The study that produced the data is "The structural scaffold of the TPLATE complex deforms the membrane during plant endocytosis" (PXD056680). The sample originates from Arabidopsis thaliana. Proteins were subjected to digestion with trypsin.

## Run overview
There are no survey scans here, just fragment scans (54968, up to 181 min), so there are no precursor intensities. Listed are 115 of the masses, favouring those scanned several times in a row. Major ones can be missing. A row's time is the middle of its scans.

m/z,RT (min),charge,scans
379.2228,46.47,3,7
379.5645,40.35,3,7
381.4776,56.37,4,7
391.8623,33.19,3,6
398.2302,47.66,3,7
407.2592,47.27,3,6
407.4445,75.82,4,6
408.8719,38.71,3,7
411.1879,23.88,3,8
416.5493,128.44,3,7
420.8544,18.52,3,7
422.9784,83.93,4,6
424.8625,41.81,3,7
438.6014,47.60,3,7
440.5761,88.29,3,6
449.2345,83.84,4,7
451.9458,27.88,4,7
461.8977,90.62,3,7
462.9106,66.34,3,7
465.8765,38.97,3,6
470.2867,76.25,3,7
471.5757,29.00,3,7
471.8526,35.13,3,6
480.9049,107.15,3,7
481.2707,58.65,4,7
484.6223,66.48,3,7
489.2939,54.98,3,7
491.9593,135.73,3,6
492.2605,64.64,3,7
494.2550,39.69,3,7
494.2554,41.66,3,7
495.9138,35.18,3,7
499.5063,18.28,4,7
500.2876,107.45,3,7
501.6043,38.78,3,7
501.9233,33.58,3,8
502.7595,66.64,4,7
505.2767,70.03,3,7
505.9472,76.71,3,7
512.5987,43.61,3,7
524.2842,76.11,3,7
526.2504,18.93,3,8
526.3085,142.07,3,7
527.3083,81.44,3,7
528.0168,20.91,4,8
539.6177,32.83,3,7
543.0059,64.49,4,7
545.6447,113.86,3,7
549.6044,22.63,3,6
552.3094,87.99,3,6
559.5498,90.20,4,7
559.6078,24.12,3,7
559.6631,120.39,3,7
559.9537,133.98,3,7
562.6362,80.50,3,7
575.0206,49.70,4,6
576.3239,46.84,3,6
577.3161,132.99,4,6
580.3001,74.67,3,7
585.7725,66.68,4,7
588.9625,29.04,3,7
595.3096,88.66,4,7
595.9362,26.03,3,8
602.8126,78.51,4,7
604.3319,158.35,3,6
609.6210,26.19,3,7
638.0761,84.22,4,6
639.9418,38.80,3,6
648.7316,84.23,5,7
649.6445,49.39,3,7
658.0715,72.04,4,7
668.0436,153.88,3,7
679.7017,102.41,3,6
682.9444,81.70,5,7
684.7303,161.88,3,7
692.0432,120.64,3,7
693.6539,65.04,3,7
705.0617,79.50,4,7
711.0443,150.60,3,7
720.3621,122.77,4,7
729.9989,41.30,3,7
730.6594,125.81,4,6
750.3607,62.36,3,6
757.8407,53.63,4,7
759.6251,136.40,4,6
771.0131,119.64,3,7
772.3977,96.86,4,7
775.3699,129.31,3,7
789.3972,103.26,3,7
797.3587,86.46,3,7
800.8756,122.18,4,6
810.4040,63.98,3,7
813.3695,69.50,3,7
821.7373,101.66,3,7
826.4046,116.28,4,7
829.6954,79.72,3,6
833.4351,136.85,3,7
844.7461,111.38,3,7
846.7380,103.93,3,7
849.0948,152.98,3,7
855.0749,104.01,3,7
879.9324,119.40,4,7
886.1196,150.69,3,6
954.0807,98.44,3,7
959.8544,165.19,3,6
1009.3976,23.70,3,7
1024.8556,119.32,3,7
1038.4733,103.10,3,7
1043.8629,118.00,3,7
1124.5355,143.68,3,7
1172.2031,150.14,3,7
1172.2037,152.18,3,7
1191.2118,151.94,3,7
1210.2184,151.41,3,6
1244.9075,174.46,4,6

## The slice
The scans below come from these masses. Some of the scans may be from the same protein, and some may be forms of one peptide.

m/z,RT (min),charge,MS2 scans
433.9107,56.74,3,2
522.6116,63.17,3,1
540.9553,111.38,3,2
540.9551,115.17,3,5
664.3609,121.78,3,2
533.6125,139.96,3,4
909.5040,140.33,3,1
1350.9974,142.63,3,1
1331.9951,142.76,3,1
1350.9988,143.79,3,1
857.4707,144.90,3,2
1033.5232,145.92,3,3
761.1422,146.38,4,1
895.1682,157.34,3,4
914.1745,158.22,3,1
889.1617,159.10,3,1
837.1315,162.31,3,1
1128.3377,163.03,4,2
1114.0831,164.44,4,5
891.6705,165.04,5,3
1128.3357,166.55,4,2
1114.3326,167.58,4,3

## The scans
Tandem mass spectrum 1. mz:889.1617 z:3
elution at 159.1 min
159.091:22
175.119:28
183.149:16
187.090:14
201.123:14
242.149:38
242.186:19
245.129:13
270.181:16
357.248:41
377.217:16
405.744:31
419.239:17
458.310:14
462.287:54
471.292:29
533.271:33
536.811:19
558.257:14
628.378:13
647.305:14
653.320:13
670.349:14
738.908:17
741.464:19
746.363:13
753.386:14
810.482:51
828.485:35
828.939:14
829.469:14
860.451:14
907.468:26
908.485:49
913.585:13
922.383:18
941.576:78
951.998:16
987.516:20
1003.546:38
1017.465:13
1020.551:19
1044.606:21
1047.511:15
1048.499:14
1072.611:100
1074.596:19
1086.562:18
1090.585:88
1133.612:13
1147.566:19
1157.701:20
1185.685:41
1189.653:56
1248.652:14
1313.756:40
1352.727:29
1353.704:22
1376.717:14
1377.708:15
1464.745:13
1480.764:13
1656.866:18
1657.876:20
Identified fragments:
ion	m/z
b10	1072.611
y10	1090.585
b9	941.576
y11	1189.653
b9-H2O^2	462.287
b8-H2O	810.482
b11	1185.685
y3	357.248
b12	1313.756
y9	1003.546
internal IQ	242.149
b8	828.485
internal PD[-18.0106]LPQ	533.271
b8-H2O^2	405.744
y12	1352.727
b9^2	471.292
a11	1157.701
y2-H2O	242.186
b10^2	536.811
b7	741.464
b13^2	738.908
internal IS	201.123
y13	1480.764
b6	628.378
internal LM	245.129
a9	913.585
ID: RISGTLLSLMIQYVSNPD[-18.0106]LPQPLK - toss-up
Protein: hypothetical protein (AXX17_At5g56720, A0A178UDG0), if the peptide is right

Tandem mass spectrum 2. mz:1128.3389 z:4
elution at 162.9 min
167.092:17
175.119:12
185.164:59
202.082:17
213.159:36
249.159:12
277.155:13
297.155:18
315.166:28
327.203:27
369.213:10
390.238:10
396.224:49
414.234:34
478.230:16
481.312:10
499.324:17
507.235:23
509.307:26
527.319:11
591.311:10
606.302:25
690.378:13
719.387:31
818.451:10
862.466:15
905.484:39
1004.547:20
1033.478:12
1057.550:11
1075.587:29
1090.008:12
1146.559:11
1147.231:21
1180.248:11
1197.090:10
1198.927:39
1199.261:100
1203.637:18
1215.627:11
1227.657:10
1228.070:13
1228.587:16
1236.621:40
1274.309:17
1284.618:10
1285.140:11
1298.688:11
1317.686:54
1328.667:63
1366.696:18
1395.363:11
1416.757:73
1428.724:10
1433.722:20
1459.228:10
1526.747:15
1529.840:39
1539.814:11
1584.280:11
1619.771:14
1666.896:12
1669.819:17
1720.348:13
Identified fragments:
ion	m/z
y32^3 isotope	1199.261
y13	1416.757
y35^3	1328.667
a2	185.164
y12	1317.686
b4-H2O	396.224
y33^3	1236.621
y32^3	1198.927
y14	1529.840
y8	905.484
b2	213.159
b4	414.234
y6	719.387
y10	1075.587
internal NSI	315.166
b3	327.203
b5-H2O	509.307
y5	606.302
y4	507.235
y9	1004.547
y11	1203.637
internal NSI-H2O	297.155
y34^3	1274.309
internal NS	202.082
a5	499.324
internal NSIY	478.230
y15^2	862.466
y26^2	1526.747
y28^2	1619.771
internal IY	277.155
b6	690.378
internal IY-CO	249.159
y1	175.119
y27^2	1584.280
b5	527.319
y37^3	1395.363
internal IYI	390.238
y7	818.451
ID: LVNSIYILGVTVADHDNSINVFEC[+57.0215]IH[+57.0215]IVNQAVSVIVTAC[+57.0215]R - long shot; alternatively LVNSIYILGVTVADH[+57.0215]DNSINVFEC[+57.0215]IHIVNQAVSVIVTAC[+57.0215]R - long shot; alternatively LVNSIYILGVTVADHDNSINVFE[+57.0215]C[+57.0215]IHIVNQAVSVIVTAC[+57.0215]R - long shot
Localization is not certain.
Protein: hypothetical protein (AXX17_At5g56720, A0A178UDG0), if the peptide is right

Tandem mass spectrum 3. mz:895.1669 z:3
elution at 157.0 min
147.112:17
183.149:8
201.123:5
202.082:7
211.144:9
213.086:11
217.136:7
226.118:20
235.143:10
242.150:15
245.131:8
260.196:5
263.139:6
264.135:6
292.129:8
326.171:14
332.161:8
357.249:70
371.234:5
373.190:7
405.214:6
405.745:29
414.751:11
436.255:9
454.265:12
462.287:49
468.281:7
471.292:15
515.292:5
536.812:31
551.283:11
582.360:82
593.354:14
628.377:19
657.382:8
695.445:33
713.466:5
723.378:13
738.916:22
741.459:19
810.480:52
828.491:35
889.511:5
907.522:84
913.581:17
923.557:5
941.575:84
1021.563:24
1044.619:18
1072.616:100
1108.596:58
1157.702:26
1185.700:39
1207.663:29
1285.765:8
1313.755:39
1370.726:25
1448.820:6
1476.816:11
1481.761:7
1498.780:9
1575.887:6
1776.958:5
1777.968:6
Identified fragments:
ion	m/z
b10	1072.616
y8	907.522
b9	941.575
y5	582.360
y3	357.249
y10	1108.596
b9-H2O^2	462.287
b12	1313.755
b11	1185.700
b8	828.491
y6	695.445
b10^2	536.812
y11	1207.663
a11	1157.702
y12	1370.726
y9	1021.563
b13^2	738.916
internal PQ	226.118
b6	628.377
b7	741.459
a10	1044.619
a9	913.581
y1	147.112
internal IQ	242.150
b9^2	471.292
b11^2	593.354
internal PDL	326.171
y8^2	454.265
internal PD	213.086
b8^2	414.751
b13	1476.816
internal PDLPQ	551.283
internal YV-CO	235.143
internal LPQP	436.255
internal LP	211.144
y13	1498.780
a12	1285.765
internal LP-CO	183.149
internal LM	245.131
b12^2	657.382
internal QY	292.129
internal SLM	332.161
internal MIQ	373.190
y13-NH3	1481.761
y4-NH3	468.281
internal LM-CO	217.136
internal SN	202.082
b14	1575.887
internal QY-CO	264.135
a13	1448.820
internal IQY	405.214
b16 isotope	1777.968
internal YV	263.139
internal IS	201.123
y2	260.196
b16	1776.958
b9-H2O	923.557
y8-H2O	889.511
b7^2	371.234
b5	515.292
a7	713.466
ID: RISGTLLSLMIQYVSNPDLPQPLK - near certain
Protein: hypothetical protein (AXX17_At5g56720, A0A178UDG0)

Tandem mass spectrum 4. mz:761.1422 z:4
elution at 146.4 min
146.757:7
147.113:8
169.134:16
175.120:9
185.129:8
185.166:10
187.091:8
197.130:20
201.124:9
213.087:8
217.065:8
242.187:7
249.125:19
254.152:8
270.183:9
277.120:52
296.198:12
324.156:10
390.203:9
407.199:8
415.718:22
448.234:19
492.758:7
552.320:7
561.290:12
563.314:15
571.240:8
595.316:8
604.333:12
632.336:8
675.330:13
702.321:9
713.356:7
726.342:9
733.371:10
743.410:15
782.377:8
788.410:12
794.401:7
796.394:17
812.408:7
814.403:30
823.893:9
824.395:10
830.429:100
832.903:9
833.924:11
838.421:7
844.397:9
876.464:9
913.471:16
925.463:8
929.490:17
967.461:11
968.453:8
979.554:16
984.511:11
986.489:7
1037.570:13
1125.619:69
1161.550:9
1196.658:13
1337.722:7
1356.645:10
Identified fragments:
ion	m/z
y7	830.429
y10	1125.619
b2	277.120
b7	814.403
y7^2	415.718
internal PV	197.130
a2	249.125
b7-H2O	796.394
y8	929.490
internal PV-CO	169.134
b8	913.471
y10^2	563.314
y11	1196.658
y5	604.333
internal PVV	296.198
b9	984.511
internal PPE	324.156
y6	733.371
b13	1356.645
internal TV	201.124
b3	390.203
internal PESEQ	571.240
internal LA	185.129
y1	147.113
b6	713.356
y2-H2O	242.187
ID: FELPPETVAAGDEFAASLAPVVPESEQLK - near certain
Protein: hypothetical protein (AXX17_At5g56720, A0A178UDG0)

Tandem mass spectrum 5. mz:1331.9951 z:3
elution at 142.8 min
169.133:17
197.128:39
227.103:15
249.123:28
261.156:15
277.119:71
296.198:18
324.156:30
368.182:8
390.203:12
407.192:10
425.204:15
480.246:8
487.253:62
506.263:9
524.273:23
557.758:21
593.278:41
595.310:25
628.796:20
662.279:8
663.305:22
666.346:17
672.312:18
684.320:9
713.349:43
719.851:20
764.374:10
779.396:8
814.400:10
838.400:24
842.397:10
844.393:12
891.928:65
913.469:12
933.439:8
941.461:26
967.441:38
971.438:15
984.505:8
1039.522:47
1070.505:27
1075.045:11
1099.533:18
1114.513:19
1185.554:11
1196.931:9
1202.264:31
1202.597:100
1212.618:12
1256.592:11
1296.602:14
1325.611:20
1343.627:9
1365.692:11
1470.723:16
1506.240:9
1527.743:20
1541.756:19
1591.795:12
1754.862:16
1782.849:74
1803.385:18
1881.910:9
Compared with scan 4, this peptide measures about 952.42 Da heavier. The peaks in common include scan 4's b2, b3, b6, b7, b8 and b9. Moved by the same mass, divided by the ion's charge: scan 4's y1 to 1099.533 (y9 here), y7 to 1782.849 (y15 here), y7^2 to 891.928 (y15^2 here), y8 to 1881.910 (y16 here), y10^2 to 1039.522 (y18^2 here).
Identified fragments:
ion	m/z
y34^3 isotope	1202.597
y15	1782.849
b2	277.119
y15^2	891.928
b4	487.253
y18^2	1039.522
b6	713.349
y34^3	1202.264
internal PPE	324.156
a2	249.123
y16^2	941.461
internal PPETVA	595.310
internal PPETV	524.273
y9	1099.533
internal PVV	296.198
internal PPET	425.204
y8	971.438
y2	261.156
b8	913.469
b3	390.203
y10	1212.618
y19^2	1075.045
b7	814.400
y7	842.397
y16	1881.910
internal PESEQL	684.320
b9	984.505
ID: FELPPETVAAGDEFAASLAPVVPESEQLKEEPEPENK - very likely
Protein: hypothetical protein (AXX17_At5g56720, A0A178UDG0)

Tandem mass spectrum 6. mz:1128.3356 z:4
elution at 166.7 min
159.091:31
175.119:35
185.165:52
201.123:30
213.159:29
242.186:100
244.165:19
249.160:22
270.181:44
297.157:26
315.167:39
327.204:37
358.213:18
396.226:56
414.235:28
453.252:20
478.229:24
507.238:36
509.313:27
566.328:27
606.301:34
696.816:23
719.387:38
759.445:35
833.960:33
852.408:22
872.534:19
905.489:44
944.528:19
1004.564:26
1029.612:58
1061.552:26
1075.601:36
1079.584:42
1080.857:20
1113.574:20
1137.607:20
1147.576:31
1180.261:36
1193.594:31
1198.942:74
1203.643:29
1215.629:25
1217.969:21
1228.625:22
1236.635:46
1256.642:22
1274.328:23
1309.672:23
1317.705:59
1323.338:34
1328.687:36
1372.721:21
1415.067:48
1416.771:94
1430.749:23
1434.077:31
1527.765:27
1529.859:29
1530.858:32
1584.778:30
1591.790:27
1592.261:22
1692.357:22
Identified fragments: no ion series assigned
ID: none found

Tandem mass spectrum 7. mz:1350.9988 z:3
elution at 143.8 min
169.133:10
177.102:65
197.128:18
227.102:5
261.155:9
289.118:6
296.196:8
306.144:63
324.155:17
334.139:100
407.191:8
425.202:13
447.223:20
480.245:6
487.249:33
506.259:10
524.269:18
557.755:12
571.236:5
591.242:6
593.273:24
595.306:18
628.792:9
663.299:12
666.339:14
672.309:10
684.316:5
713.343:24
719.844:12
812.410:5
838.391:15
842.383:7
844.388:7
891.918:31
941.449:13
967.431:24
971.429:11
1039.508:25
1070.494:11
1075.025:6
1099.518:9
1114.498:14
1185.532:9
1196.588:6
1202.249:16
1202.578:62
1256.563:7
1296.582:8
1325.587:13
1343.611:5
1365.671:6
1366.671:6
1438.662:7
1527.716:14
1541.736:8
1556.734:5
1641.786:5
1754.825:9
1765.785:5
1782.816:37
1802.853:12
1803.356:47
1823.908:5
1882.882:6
Identified fragments:
ion	m/z
b2	334.139
a1	177.102
a2	306.144
y34^3 isotope	1202.578
y34^2 isotope	1803.356
y15	1782.816
y4	487.249
y15^2	891.918
y18^2	1039.508
y6	713.343
b3	447.223
internal PV	197.128
internal PPETV	524.269
internal PPETVA	595.306
internal PPE	324.155
y34^3	1202.249
internal PPET	425.202
y16^2	941.449
y34^2	1802.853
y8	971.429
internal PV-CO	169.133
y9	1099.518
y2	261.155
internal PVV	296.196
y7	842.383
y19^2	1075.025
internal PESEQ	571.236
y13	1556.734
internal PE	227.102
internal PESEQL	684.316
y15-NH3	1765.785
ID: [+57.0215]-FELPPETVAAGDEFAASLAPVVPESEQLKEEPEPENK - long shot; alternatively FE[+57.0215]LPPETVAAGDEFAASLAPVVPESEQLKEEPEPENK - long shot
Localization is not certain.
Protein: hypothetical protein (AXX17_At5g56720, A0A178UDG0), if the peptide is right

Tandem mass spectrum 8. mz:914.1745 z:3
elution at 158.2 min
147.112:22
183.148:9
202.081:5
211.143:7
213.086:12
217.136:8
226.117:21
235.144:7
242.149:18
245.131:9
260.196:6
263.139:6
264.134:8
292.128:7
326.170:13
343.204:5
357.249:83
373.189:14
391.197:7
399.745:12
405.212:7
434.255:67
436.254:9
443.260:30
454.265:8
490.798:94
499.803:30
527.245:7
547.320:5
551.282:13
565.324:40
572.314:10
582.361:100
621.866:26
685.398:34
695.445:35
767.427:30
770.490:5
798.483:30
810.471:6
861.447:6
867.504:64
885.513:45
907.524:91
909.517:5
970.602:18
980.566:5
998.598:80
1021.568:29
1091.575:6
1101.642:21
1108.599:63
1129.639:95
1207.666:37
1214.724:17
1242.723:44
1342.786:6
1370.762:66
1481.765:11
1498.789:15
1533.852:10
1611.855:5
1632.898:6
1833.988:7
Identified fragments:
ion	m/z
y5	582.361
b10	1129.639
b9-H2O^2	490.798
y8	907.524
y3	357.249
b9	998.598
b8-H2O^2	434.255
parent^2	1370.762
b8-H2O	867.504
y10	1108.599
b8	885.513
b11	1242.723
b10^2	565.324
y11	1207.666
y6	695.445
b6	685.398
b13^2	767.427
b9^2	499.803
b7	798.483
b8^2	443.260
y9	1021.568
b11^2	621.866
y1	147.112
internal PQ	226.117
a10	1101.642
a9	970.602
internal IQ	242.149
a11	1214.724
y13	1498.789
internal MIQ	373.189
internal PDLPQ	551.282
internal PDL	326.170
internal PD	213.086
b7^2	399.745
y13-NH3	1481.765
b5	572.314
b13	1533.852
internal LPQP	436.254
internal LP-CO	183.148
internal LM	245.131
y8^2	454.265
internal LM-CO	217.136
internal QY-CO	264.134
b16	1833.988
internal LP	211.143
internal QYV	391.197
internal QY	292.128
internal IQY	405.212
internal YV-CO	235.144
y7	810.471
internal YV	263.139
y2	260.196
y10-NH3	1091.575
a7	770.490
internal SN	202.081
b6^2	343.204
ID: [+57.0215]-RISGTLLSLMIQYVSNPDLPQPLK - long shot
Protein: hypothetical protein (AXX17_At5g56720, A0A178UDG0), if the peptide is right

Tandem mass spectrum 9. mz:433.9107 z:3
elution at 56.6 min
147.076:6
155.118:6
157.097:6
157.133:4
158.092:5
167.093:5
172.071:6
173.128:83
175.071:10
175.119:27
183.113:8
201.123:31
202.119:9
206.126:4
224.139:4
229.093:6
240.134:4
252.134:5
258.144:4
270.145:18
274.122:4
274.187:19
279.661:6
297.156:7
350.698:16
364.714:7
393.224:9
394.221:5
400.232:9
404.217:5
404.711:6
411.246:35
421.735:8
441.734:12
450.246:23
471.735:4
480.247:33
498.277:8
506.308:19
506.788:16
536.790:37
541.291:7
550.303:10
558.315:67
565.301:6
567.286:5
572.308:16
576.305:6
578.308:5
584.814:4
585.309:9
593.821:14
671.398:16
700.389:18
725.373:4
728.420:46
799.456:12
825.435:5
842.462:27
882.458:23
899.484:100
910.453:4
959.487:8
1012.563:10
Identified fragments:
ion	m/z
y8	899.484
a2	173.128
y4	558.315
y6	728.420
y3	411.246
b2	201.123
y7	842.462
y1	175.119
y8^2	450.246
y8-NH3	882.458
y2	274.187
b3-H2O	270.145
y5	671.398
b6	572.308
y9^2	506.788
y11^2	593.821
y8-NH3^2	441.734
y9	1012.563
internal SS	175.071
y10^2	550.303
y11-NH3^2	585.309
b2-H2O	183.113
y7^2	421.735
y9-NH3^2	498.277
y6^2	364.714
y4-NH3	541.291
internal GNG	229.093
internal GN	172.071
internal SS-CO	147.076
y4^2	279.661
y3-NH3	394.221
y1-NH3	158.092
y7-NH3	825.435
internal SLG	258.144
internal SLG-H2O	240.134
y11-H2O^2	584.814
y3^2	206.126
ID: ISSLGNGLFHVR - near certain
Protein: hypothetical protein (AXX17_At5g56720, A0A178UDG0)

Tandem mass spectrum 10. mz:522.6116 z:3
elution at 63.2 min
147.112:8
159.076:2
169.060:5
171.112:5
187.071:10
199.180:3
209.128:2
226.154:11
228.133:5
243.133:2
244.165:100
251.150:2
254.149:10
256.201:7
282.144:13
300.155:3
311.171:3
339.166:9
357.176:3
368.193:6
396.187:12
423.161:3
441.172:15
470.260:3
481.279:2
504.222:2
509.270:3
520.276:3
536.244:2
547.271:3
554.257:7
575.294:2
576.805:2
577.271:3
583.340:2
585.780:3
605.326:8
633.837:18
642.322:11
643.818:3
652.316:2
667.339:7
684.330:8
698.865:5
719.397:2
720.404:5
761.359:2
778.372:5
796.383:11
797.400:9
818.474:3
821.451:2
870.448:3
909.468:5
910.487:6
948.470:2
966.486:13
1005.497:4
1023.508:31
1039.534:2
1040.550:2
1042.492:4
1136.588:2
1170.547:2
Identified fragments:
ion	m/z
y2	244.165
y12^2	633.837
internal HTSD	441.172
b3-H2O	282.144
b5-H2O	396.187
y2-H2O	226.154
b2	187.071
b4-H2O	339.166
y6	684.330
y11^2	605.326
y1	147.112
b2-H2O	169.060
internal GLG	228.133
internal GL	171.112
b3	300.155
y9^2	520.276
b4	357.176
y5	547.271
b6-H2O	509.270
y9	1039.534
internal LE	243.133
internal LH	251.150
a2	159.076
ID: EGLGGLELLHTSDPK - near certain
Protein: hypothetical protein (AXX17_At5g56720, A0A178UDG0)

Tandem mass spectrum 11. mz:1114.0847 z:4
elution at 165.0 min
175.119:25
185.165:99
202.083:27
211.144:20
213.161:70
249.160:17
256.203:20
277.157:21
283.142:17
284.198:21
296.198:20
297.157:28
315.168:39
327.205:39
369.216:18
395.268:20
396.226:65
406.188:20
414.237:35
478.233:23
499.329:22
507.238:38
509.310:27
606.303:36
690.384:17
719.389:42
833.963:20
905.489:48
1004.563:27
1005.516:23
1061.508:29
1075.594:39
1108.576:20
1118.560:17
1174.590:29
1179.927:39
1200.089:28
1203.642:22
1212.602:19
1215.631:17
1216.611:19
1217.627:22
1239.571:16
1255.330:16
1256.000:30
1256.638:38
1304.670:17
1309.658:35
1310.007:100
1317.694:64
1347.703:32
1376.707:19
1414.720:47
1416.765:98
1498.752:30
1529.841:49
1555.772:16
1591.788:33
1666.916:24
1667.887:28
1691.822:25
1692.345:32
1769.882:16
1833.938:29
Identified fragments:
ion	m/z
a2	185.165
y13	1416.765
b2	213.161
b4-H2O	396.226
y12	1317.694
y14	1529.841
y8	905.489
y6	719.389
y32^3	1179.927
y10	1075.594
internal NSI	315.168
b3	327.205
y4	507.238
y5	606.303
y35^3	1309.658
b4	414.237
internal NSI-H2O	297.157
internal NS	202.083
b5-H2O	509.310
y9	1004.563
y1	175.119
y15	1666.916
internal NSIY	478.233
y33^3	1217.627
y11	1203.642
internal ILG	284.198
internal IY	277.157
y15^2	833.963
y19^2	1108.576
y3	406.188
b33^3	1212.602
b6	690.384
internal IY-CO	249.160
y34^3	1255.330
y27^2	1555.772
ID: LVNSIYILGVTVADHDNSINVFEC[+57.0215]IHIVNQAVSVIVTAC[+57.0215]R - near certain
Protein: hypothetical protein (AXX17_At5g56720, A0A178UDG0)

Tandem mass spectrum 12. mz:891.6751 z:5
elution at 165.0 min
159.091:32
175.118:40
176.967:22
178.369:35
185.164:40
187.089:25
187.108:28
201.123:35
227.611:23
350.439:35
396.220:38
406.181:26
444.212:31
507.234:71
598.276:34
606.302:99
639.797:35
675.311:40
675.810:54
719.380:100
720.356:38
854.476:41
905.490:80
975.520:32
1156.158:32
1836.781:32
Identified fragments:
ion	m/z
y6	719.380
y5	606.302
y8	905.490
y4	507.234
a2	185.164
y1	175.118
b4-H2O	396.220
internal SI	201.123
internal VS	187.108
y3	406.181
ID: LVNSIYILGVTVADHDNSINVFEC[+57.0215]IHIVNQAVSVIVTAC[+57.0215]R as its M+1 isotope - toss-up
Protein: hypothetical protein (AXX17_At5g56720, A0A178UDG0), if the peptide is right

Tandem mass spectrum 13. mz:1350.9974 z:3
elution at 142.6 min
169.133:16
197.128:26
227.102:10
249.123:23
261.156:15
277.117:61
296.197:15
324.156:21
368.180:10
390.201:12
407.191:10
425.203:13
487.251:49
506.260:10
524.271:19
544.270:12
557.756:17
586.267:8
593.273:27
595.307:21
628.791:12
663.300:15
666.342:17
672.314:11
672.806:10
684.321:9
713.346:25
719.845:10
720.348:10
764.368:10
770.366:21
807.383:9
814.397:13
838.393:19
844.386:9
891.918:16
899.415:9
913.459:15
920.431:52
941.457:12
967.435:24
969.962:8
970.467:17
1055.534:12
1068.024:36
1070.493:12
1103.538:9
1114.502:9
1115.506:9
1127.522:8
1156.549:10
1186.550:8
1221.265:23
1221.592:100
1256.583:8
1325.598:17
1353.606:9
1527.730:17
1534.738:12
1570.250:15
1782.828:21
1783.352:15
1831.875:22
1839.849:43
Identified fragments:
ion	m/z
b2	277.117
y15^2	920.431
b4	487.251
y15	1839.849
y18^2	1068.024
b6	713.346
a2	249.123
y34^3	1221.265
internal PPE	324.156
internal PPETVA	595.307
y6	770.366
internal PPETV	524.271
y16^2 isotope	970.467
y2	261.156
internal PVV	296.197
b8	913.459
internal PPET	425.203
b7	814.397
b10	1055.534
b3	390.201
y4	544.270
y9	1156.549
y19^2	1103.538
internal PESEQL	684.321
y7	899.415
y13^2	807.383
y16^2	969.962
ID: FELPPETVAAGDEFAASLAPVVPESEQLKEEPEPE[+57.0215]NK - long shot
Protein: hypothetical protein (AXX17_At5g56720, A0A178UDG0), if the peptide is right

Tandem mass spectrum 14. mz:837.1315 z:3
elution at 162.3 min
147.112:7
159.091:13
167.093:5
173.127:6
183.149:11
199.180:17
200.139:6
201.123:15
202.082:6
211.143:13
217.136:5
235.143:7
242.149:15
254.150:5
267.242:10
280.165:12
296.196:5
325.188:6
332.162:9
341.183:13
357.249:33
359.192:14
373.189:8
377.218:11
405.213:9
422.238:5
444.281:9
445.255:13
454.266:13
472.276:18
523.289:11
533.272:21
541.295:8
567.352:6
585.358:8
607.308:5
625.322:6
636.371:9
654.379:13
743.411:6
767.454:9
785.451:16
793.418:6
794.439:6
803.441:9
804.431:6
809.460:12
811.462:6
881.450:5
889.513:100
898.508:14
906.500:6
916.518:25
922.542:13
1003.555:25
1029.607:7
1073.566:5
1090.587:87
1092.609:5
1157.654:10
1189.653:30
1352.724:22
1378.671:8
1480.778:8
Identified fragments:
ion	m/z
y8	889.513
y10	1090.587
y3	357.249
y11	1189.653
y9	1003.555
b9	916.518
y12	1352.724
internal PD[-18.0106]LPQ	533.272
b5	472.276
b2	201.123
internal IQ	242.149
b9-H2O	898.508
b4	359.192
internal LP	211.143
b7-H2O	654.379
y8^2	445.255
b5-H2O	454.266
b4-H2O	341.183
internal LP-CO	183.149
b11	1157.654
internal IQY	405.213
a5	444.281
internal SLM	332.162
b6	585.358
y13	1480.778
internal MIQ	373.189
y1	147.112
b10	1029.607
b6-H2O	567.352
internal SN	202.082
a2	173.127
y10-NH3	1073.566
ID: ISGTLLSLMIQYVSNPD[-18.0106]LPQPLK - very likely
Protein: hypothetical protein (AXX17_At5g56720, A0A178UDG0)

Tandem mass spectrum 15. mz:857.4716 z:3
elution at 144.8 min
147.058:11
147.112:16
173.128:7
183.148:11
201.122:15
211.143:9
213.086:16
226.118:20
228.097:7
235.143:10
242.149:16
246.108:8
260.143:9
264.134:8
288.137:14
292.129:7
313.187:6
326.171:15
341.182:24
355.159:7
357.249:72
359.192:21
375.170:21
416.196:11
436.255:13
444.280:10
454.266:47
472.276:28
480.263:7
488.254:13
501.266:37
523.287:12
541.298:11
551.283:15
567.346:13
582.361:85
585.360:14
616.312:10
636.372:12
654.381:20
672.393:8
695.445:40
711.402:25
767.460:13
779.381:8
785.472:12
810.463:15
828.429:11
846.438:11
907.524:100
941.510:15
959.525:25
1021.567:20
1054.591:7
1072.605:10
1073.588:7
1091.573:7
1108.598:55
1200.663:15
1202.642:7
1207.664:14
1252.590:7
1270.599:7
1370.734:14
Identified fragments: no ion series assigned
ID: none found

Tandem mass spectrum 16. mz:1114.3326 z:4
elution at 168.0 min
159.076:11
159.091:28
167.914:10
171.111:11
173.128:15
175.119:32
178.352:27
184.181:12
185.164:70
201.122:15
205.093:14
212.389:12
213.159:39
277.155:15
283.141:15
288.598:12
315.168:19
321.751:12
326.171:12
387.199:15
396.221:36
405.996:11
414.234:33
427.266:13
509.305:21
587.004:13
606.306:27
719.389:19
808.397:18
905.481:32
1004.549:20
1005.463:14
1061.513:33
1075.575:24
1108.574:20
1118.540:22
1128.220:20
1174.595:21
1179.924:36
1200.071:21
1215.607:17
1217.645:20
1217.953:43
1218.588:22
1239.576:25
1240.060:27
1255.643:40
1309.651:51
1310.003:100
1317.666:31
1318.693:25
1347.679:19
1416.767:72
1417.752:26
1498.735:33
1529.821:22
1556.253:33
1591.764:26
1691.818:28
Identified fragments:
ion	m/z
y35^3	1310.003
y13	1416.767
a2	185.164
y33^3	1217.953
y34^3	1255.643
b2	213.159
b4-H2O	396.221
y26^2	1498.735
b4	414.234
y28^3	1061.513
y27^2	1556.253
y1	175.119
y8	905.481
y30^2	1691.818
y5	606.306
y28^2	1591.764
y10	1075.575
y14	1529.821
b5-H2O	509.305
y19^2	1108.574
y9	1004.549
y30^3	1128.220
y6	719.389
y36^3	1347.679
internal NSI	315.168
y21^2	1215.607
internal SI	201.122
internal IY	277.155
internal SI-CO	173.128
internal LG	171.111
ID: LVNSIYILGVTVADHDNSIN[+0.9840]VFEC[+57.0215]IHIVNQAVSVIVTAC[+57.0215]R - toss-up; alternatively LVNSIYILGVTVADHDNSINVFEC[+57.0215]IHIVN[+0.9840]QAVSVIVTAC[+57.0215]R - long shot; alternatively LVNSIYILGVTVADHDN[+0.9840]SINVFEC[+57.0215]IHIVNQAVSVIVTAC[+57.0215]R - long shot; alternatively LVNSIYILGVTVADHDNSINVFEC[+57.0215]IHIVNQAVSVIVTAC[+57.0215]R as its M+1 isotope - long shot
Protein: hypothetical protein (AXX17_At5g56720, A0A178UDG0), if the peptide is right

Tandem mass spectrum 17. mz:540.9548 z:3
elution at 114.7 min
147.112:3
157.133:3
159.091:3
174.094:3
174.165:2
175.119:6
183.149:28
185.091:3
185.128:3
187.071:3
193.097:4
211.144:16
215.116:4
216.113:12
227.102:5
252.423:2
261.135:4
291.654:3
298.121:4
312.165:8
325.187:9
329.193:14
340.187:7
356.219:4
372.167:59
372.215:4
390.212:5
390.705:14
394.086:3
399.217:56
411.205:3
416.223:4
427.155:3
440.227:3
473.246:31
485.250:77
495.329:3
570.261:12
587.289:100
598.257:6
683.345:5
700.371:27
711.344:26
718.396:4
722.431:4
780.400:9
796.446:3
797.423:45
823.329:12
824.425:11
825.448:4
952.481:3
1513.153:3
Identified fragments:
ion	m/z
y6	587.289
b3	485.250
b2	372.167
y8^2	399.217
y8	797.423
y5	473.246
internal IP-CO	183.149
y7	700.371
b5	711.344
internal IP	211.144
y3	329.193
y8-NH3^2	390.705
a1	216.113
y6-NH3	570.261
b6	824.425
y8-NH3	780.400
internal PLN	325.187
y3-NH3	312.165
internal IPE	340.187
y1	175.119
internal PE	227.102
y7-NH3	683.345
y8-H2O^2	390.212
y2-NH3	215.116
y4	416.223
internal SP	185.091
Imm-W	159.091
ID: [+57.0215]-WQIPEIPLNGSPGR - likely
Protein: hypothetical protein (AXX17_At5g56720, A0A178UDG0), if the peptide is right

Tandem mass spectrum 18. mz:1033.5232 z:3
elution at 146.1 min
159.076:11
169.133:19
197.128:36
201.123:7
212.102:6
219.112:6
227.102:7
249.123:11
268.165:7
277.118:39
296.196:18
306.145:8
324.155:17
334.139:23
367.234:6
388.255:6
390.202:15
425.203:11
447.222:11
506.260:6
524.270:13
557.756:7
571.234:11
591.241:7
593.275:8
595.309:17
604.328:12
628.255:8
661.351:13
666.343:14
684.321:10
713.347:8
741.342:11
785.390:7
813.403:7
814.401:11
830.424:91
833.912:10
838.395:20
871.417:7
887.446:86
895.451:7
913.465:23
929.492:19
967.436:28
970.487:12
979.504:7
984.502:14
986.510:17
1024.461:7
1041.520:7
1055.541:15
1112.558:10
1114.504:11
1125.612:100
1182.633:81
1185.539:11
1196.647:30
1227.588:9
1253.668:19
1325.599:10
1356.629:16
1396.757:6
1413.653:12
Compared with scan 4, the neutral mass is about 57.01 Da heavier. The peaks in common include that scan's b7, b8, b9, y5, y7, y8, y10 and y11. Moved by the same mass: scan 4's b13 to 1413.653.
Identified fragments:
ion	m/z
y10	1125.612
y7	830.424
b2	277.118
y11	1196.647
b8	913.465
y8	929.492
internal PVV	296.196
internal PPE	324.155
internal PPETVA	595.309
b3	390.202
b10	1055.541
b9	984.502
internal PPETV	524.270
b13	1413.653
y5	604.328
a2	249.123
internal PESEQ	571.234
b7	814.401
internal PPET	425.203
b11	1112.558
internal PESEQL	684.321
b12	1227.588
b6	713.347
internal PPE-H2O	306.145
internal APV	268.165
b8-H2O	895.451
y7-NH3	813.403
y3	388.255
y13	1396.757
internal APVV	367.234
ID: FELPPETVAAGDE[+57.0215]FAASLAPVVPESEQLK - toss-up; alternatively FELPPETVAAGDEFAASLAPVVPESE[+57.0215]QLK - long shot
Localization is not certain.
Protein: hypothetical protein (AXX17_At5g56720, A0A178UDG0), if the peptide is right

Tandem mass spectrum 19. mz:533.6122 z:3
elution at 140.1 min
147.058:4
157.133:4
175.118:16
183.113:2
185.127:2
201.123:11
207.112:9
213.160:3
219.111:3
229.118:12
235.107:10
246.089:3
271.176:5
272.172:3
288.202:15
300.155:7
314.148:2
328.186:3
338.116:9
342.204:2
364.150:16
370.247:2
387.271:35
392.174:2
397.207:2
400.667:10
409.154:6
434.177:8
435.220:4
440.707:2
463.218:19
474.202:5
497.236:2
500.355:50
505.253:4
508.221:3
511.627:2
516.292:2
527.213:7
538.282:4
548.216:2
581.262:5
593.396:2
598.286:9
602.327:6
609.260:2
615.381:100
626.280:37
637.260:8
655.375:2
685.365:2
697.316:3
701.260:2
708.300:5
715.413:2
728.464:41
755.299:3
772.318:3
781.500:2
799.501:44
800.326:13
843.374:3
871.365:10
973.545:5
Identified fragments: no ion series assigned
ID: not identified

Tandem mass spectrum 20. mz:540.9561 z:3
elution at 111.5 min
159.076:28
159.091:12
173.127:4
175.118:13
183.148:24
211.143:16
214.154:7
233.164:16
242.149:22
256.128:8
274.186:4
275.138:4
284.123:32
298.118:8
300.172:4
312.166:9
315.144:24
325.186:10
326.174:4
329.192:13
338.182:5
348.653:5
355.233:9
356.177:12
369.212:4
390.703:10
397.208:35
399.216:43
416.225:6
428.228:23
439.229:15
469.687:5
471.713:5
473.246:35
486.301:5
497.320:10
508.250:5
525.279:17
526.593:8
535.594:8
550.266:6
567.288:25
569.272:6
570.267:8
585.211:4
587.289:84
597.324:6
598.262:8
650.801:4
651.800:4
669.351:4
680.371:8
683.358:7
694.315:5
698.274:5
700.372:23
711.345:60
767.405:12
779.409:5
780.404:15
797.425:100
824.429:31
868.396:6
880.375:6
Identified fragments:
ion	m/z
y8	797.425
y6	587.289
b5	711.345
y8^2	399.216
internal IPE[+57.0215]	397.208
y5	473.246
internal PE[+57.0215]	284.123
b6	824.429
b2	315.144
internal IP-CO	183.148
b3	428.228
y7	700.372
internal QI	242.149
b4	525.279
internal IP	211.143
y8-NH3	780.404
y3	329.192
y1	175.118
Imm-W	159.091
internal PLN	325.186
y8-NH3^2	390.703
y3-NH3	312.166
internal PE[+57.0215]-CO	256.128
b2-NH3	298.118
y6-NH3	570.267
internal QI-CO	214.154
y4	416.225
y6-H2O	569.272
y8-H2O	779.409
b5-NH3	694.315
b4-NH3	508.250
ID: WQIPE[+57.0215]IPLNGSPGR - very likely
Protein: hypothetical protein (AXX17_At5g56720, A0A178UDG0)

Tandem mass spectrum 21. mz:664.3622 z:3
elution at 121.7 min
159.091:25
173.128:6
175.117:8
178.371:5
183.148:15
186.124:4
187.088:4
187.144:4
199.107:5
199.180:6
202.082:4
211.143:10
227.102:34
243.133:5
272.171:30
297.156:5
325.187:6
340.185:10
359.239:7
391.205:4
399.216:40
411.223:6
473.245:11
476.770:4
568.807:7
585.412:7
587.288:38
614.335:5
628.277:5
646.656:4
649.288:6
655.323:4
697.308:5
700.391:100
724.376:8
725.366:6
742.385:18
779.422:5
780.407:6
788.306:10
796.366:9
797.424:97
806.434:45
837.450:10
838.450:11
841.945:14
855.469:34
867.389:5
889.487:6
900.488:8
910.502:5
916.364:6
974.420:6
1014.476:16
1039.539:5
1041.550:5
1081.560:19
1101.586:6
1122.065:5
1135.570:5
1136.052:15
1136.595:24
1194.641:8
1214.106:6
Identified fragments:
ion	m/z
y8	797.424
y8^2	399.216
y6	587.288
b6	855.469
internal PE	227.102
Imm-W	159.091
y11	1136.595
b8	1081.560
b5	742.385
internal IP-CO	183.148
b6-NH3	838.450
y5	473.245
internal IPE	340.185
b6-H2O	837.450
internal IP	211.143
y1	175.117
b9	1194.641
b5-H2O	724.376
y11^2	568.807
b5-NH3	725.366
b3-NH3	411.223
y8-NH3	780.407
internal PLN	325.187
internal PE-CO	199.107
y9	910.502
y10	1039.539
b4	614.335
y8-H2O	779.422
b2	243.133
b7^2	476.770
ID: ELK[+57.0215]WQIPEIPLNGSPGR - long shot; alternatively [+57.0215]-ELKWQIPEIPLNGSPGR - long shot; alternatively E[+57.0215]LKWQIPEIPLNGSPGR - long shot
Localization is not certain.
Protein: hypothetical protein (AXX17_At5g56720, A0A178UDG0), if the peptide is right

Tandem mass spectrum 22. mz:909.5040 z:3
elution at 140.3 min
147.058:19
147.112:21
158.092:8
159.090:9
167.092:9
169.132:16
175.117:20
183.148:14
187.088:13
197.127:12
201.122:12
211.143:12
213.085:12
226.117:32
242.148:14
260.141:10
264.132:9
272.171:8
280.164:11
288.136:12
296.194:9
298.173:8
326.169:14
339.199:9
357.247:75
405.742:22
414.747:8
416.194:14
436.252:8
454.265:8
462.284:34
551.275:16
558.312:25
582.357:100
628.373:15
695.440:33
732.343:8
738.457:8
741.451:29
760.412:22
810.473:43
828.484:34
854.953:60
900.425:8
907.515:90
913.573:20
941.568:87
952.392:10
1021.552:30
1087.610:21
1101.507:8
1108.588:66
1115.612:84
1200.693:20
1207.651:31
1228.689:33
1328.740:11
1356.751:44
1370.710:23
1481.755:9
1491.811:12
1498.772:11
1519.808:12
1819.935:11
Identified fragments: no ion series assigned
ID: none found

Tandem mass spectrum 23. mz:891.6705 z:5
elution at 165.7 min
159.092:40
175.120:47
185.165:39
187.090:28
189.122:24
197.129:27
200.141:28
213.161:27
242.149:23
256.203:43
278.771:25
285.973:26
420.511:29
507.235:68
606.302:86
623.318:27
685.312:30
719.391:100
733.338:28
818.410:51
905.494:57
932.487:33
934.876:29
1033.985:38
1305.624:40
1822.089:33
Identified fragments:
ion	m/z
y6	719.391
y5	606.302
y4	507.235
y8	905.494
y1	175.120
a2	185.165
b2	213.161
ID: LVNSIYILGVTVADHDNSINVFEC[+57.0215]IHIVNQAVSVIVTAC[+57.0215]R as its M+1 isotope - toss-up
Protein: hypothetical protein (AXX17_At5g56720, A0A178UDG0), if the peptide is right

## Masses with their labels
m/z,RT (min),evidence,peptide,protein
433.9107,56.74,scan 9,ISSLGNGLFHVR,hypothetical protein (A0A178UDG0)
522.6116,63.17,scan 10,EGLGGLELLHTSDPK,hypothetical protein (A0A178UDG0)
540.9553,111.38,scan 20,WQIPE[+57.0215]IPLNGSPGR,hypothetical protein (A0A178UDG0)
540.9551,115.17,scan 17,[+57.0215]-WQIPEIPLNGSPGR (uncertain),"hypothetical protein (A0A178UDG0), if the peptide is right"
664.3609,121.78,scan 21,ELK[+57.0215]WQIPEIPLNGSPGR (only a guess),"hypothetical protein (A0A178UDG0), if the peptide is right"
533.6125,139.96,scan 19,unassigned,-
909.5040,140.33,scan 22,unassigned,-
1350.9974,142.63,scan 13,FELPPETVAAGDEFAASLAPVVPESEQLKEEPEPE[+57.0215]NK (only a guess),"hypothetical protein (A0A178UDG0), if the peptide is right"
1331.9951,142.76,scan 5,FELPPETVAAGDEFAASLAPVVPESEQLKEEPEPENK,hypothetical protein (A0A178UDG0)
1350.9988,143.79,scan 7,[+57.0215]-FELPPETVAAGDEFAASLAPVVPESEQLKEEPEPENK (only a guess),"hypothetical protein (A0A178UDG0), if the peptide is right"
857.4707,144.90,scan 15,unassigned,-
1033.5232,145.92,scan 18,FELPPETVAAGDE[+57.0215]FAASLAPVVPESEQLK (uncertain),"hypothetical protein (A0A178UDG0), if the peptide is right"
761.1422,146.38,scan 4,FELPPETVAAGDEFAASLAPVVPESEQLK,hypothetical protein (A0A178UDG0)
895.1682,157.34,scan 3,RISGTLLSLMIQYVSNPDLPQPLK,hypothetical protein (A0A178UDG0)
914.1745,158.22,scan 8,[+57.0215]-RISGTLLSLMIQYVSNPDLPQPLK (only a guess),"hypothetical protein (A0A178UDG0), if the peptide is right"
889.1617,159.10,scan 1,RISGTLLSLMIQYVSNPD[-18.0106]LPQPLK (only a guess),"hypothetical protein (A0A178UDG0), if the peptide is right"
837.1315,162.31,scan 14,ISGTLLSLMIQYVSNPD[-18.0106]LPQPLK,hypothetical protein (A0A178UDG0)
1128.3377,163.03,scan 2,LVNSIYILGVTVADHDNSINVFEC[+57.0215]IH[+57.0215]IVNQAVSVIVTAC[+57.0215]R (only a guess),"hypothetical protein (A0A178UDG0), if the peptide is right"
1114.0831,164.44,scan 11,LVNSIYILGVTVADHDNSINVFEC[+57.0215]IHIVNQAVSVIVTAC[+57.0215]R,hypothetical protein (A0A178UDG0)
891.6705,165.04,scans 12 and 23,LVNSIYILGVTVADHDNSINVFEC[+57.0215]IHIVNQAVSVIVTAC[+57.0215]R as its M+1 isotope (uncertain),"hypothetical protein (A0A178UDG0), if the peptide is right"
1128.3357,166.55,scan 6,unassigned,-
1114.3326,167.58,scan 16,LVNSIYILGVTVADHDNSIN[+0.9840]VFEC[+57.0215]IHIVNQAVSVIVTAC[+57.0215]R (only a guess),"hypothetical protein (A0A178UDG0), if the peptide is right"

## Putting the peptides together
- Scans 3, 4, 5, 9, 10, 11, 14 and 20: 8 peptides of hypothetical protein (AXX17_At5g56720, A0A178UDG0). These scans cover residues 109-148, 234-270, 374-388, 474-485, 516-539 and 571-584 of its 646 residues. Scans 1, 2, 7, 8, 12, 13, 16, 17, 18, 21 and 23 may belong here too.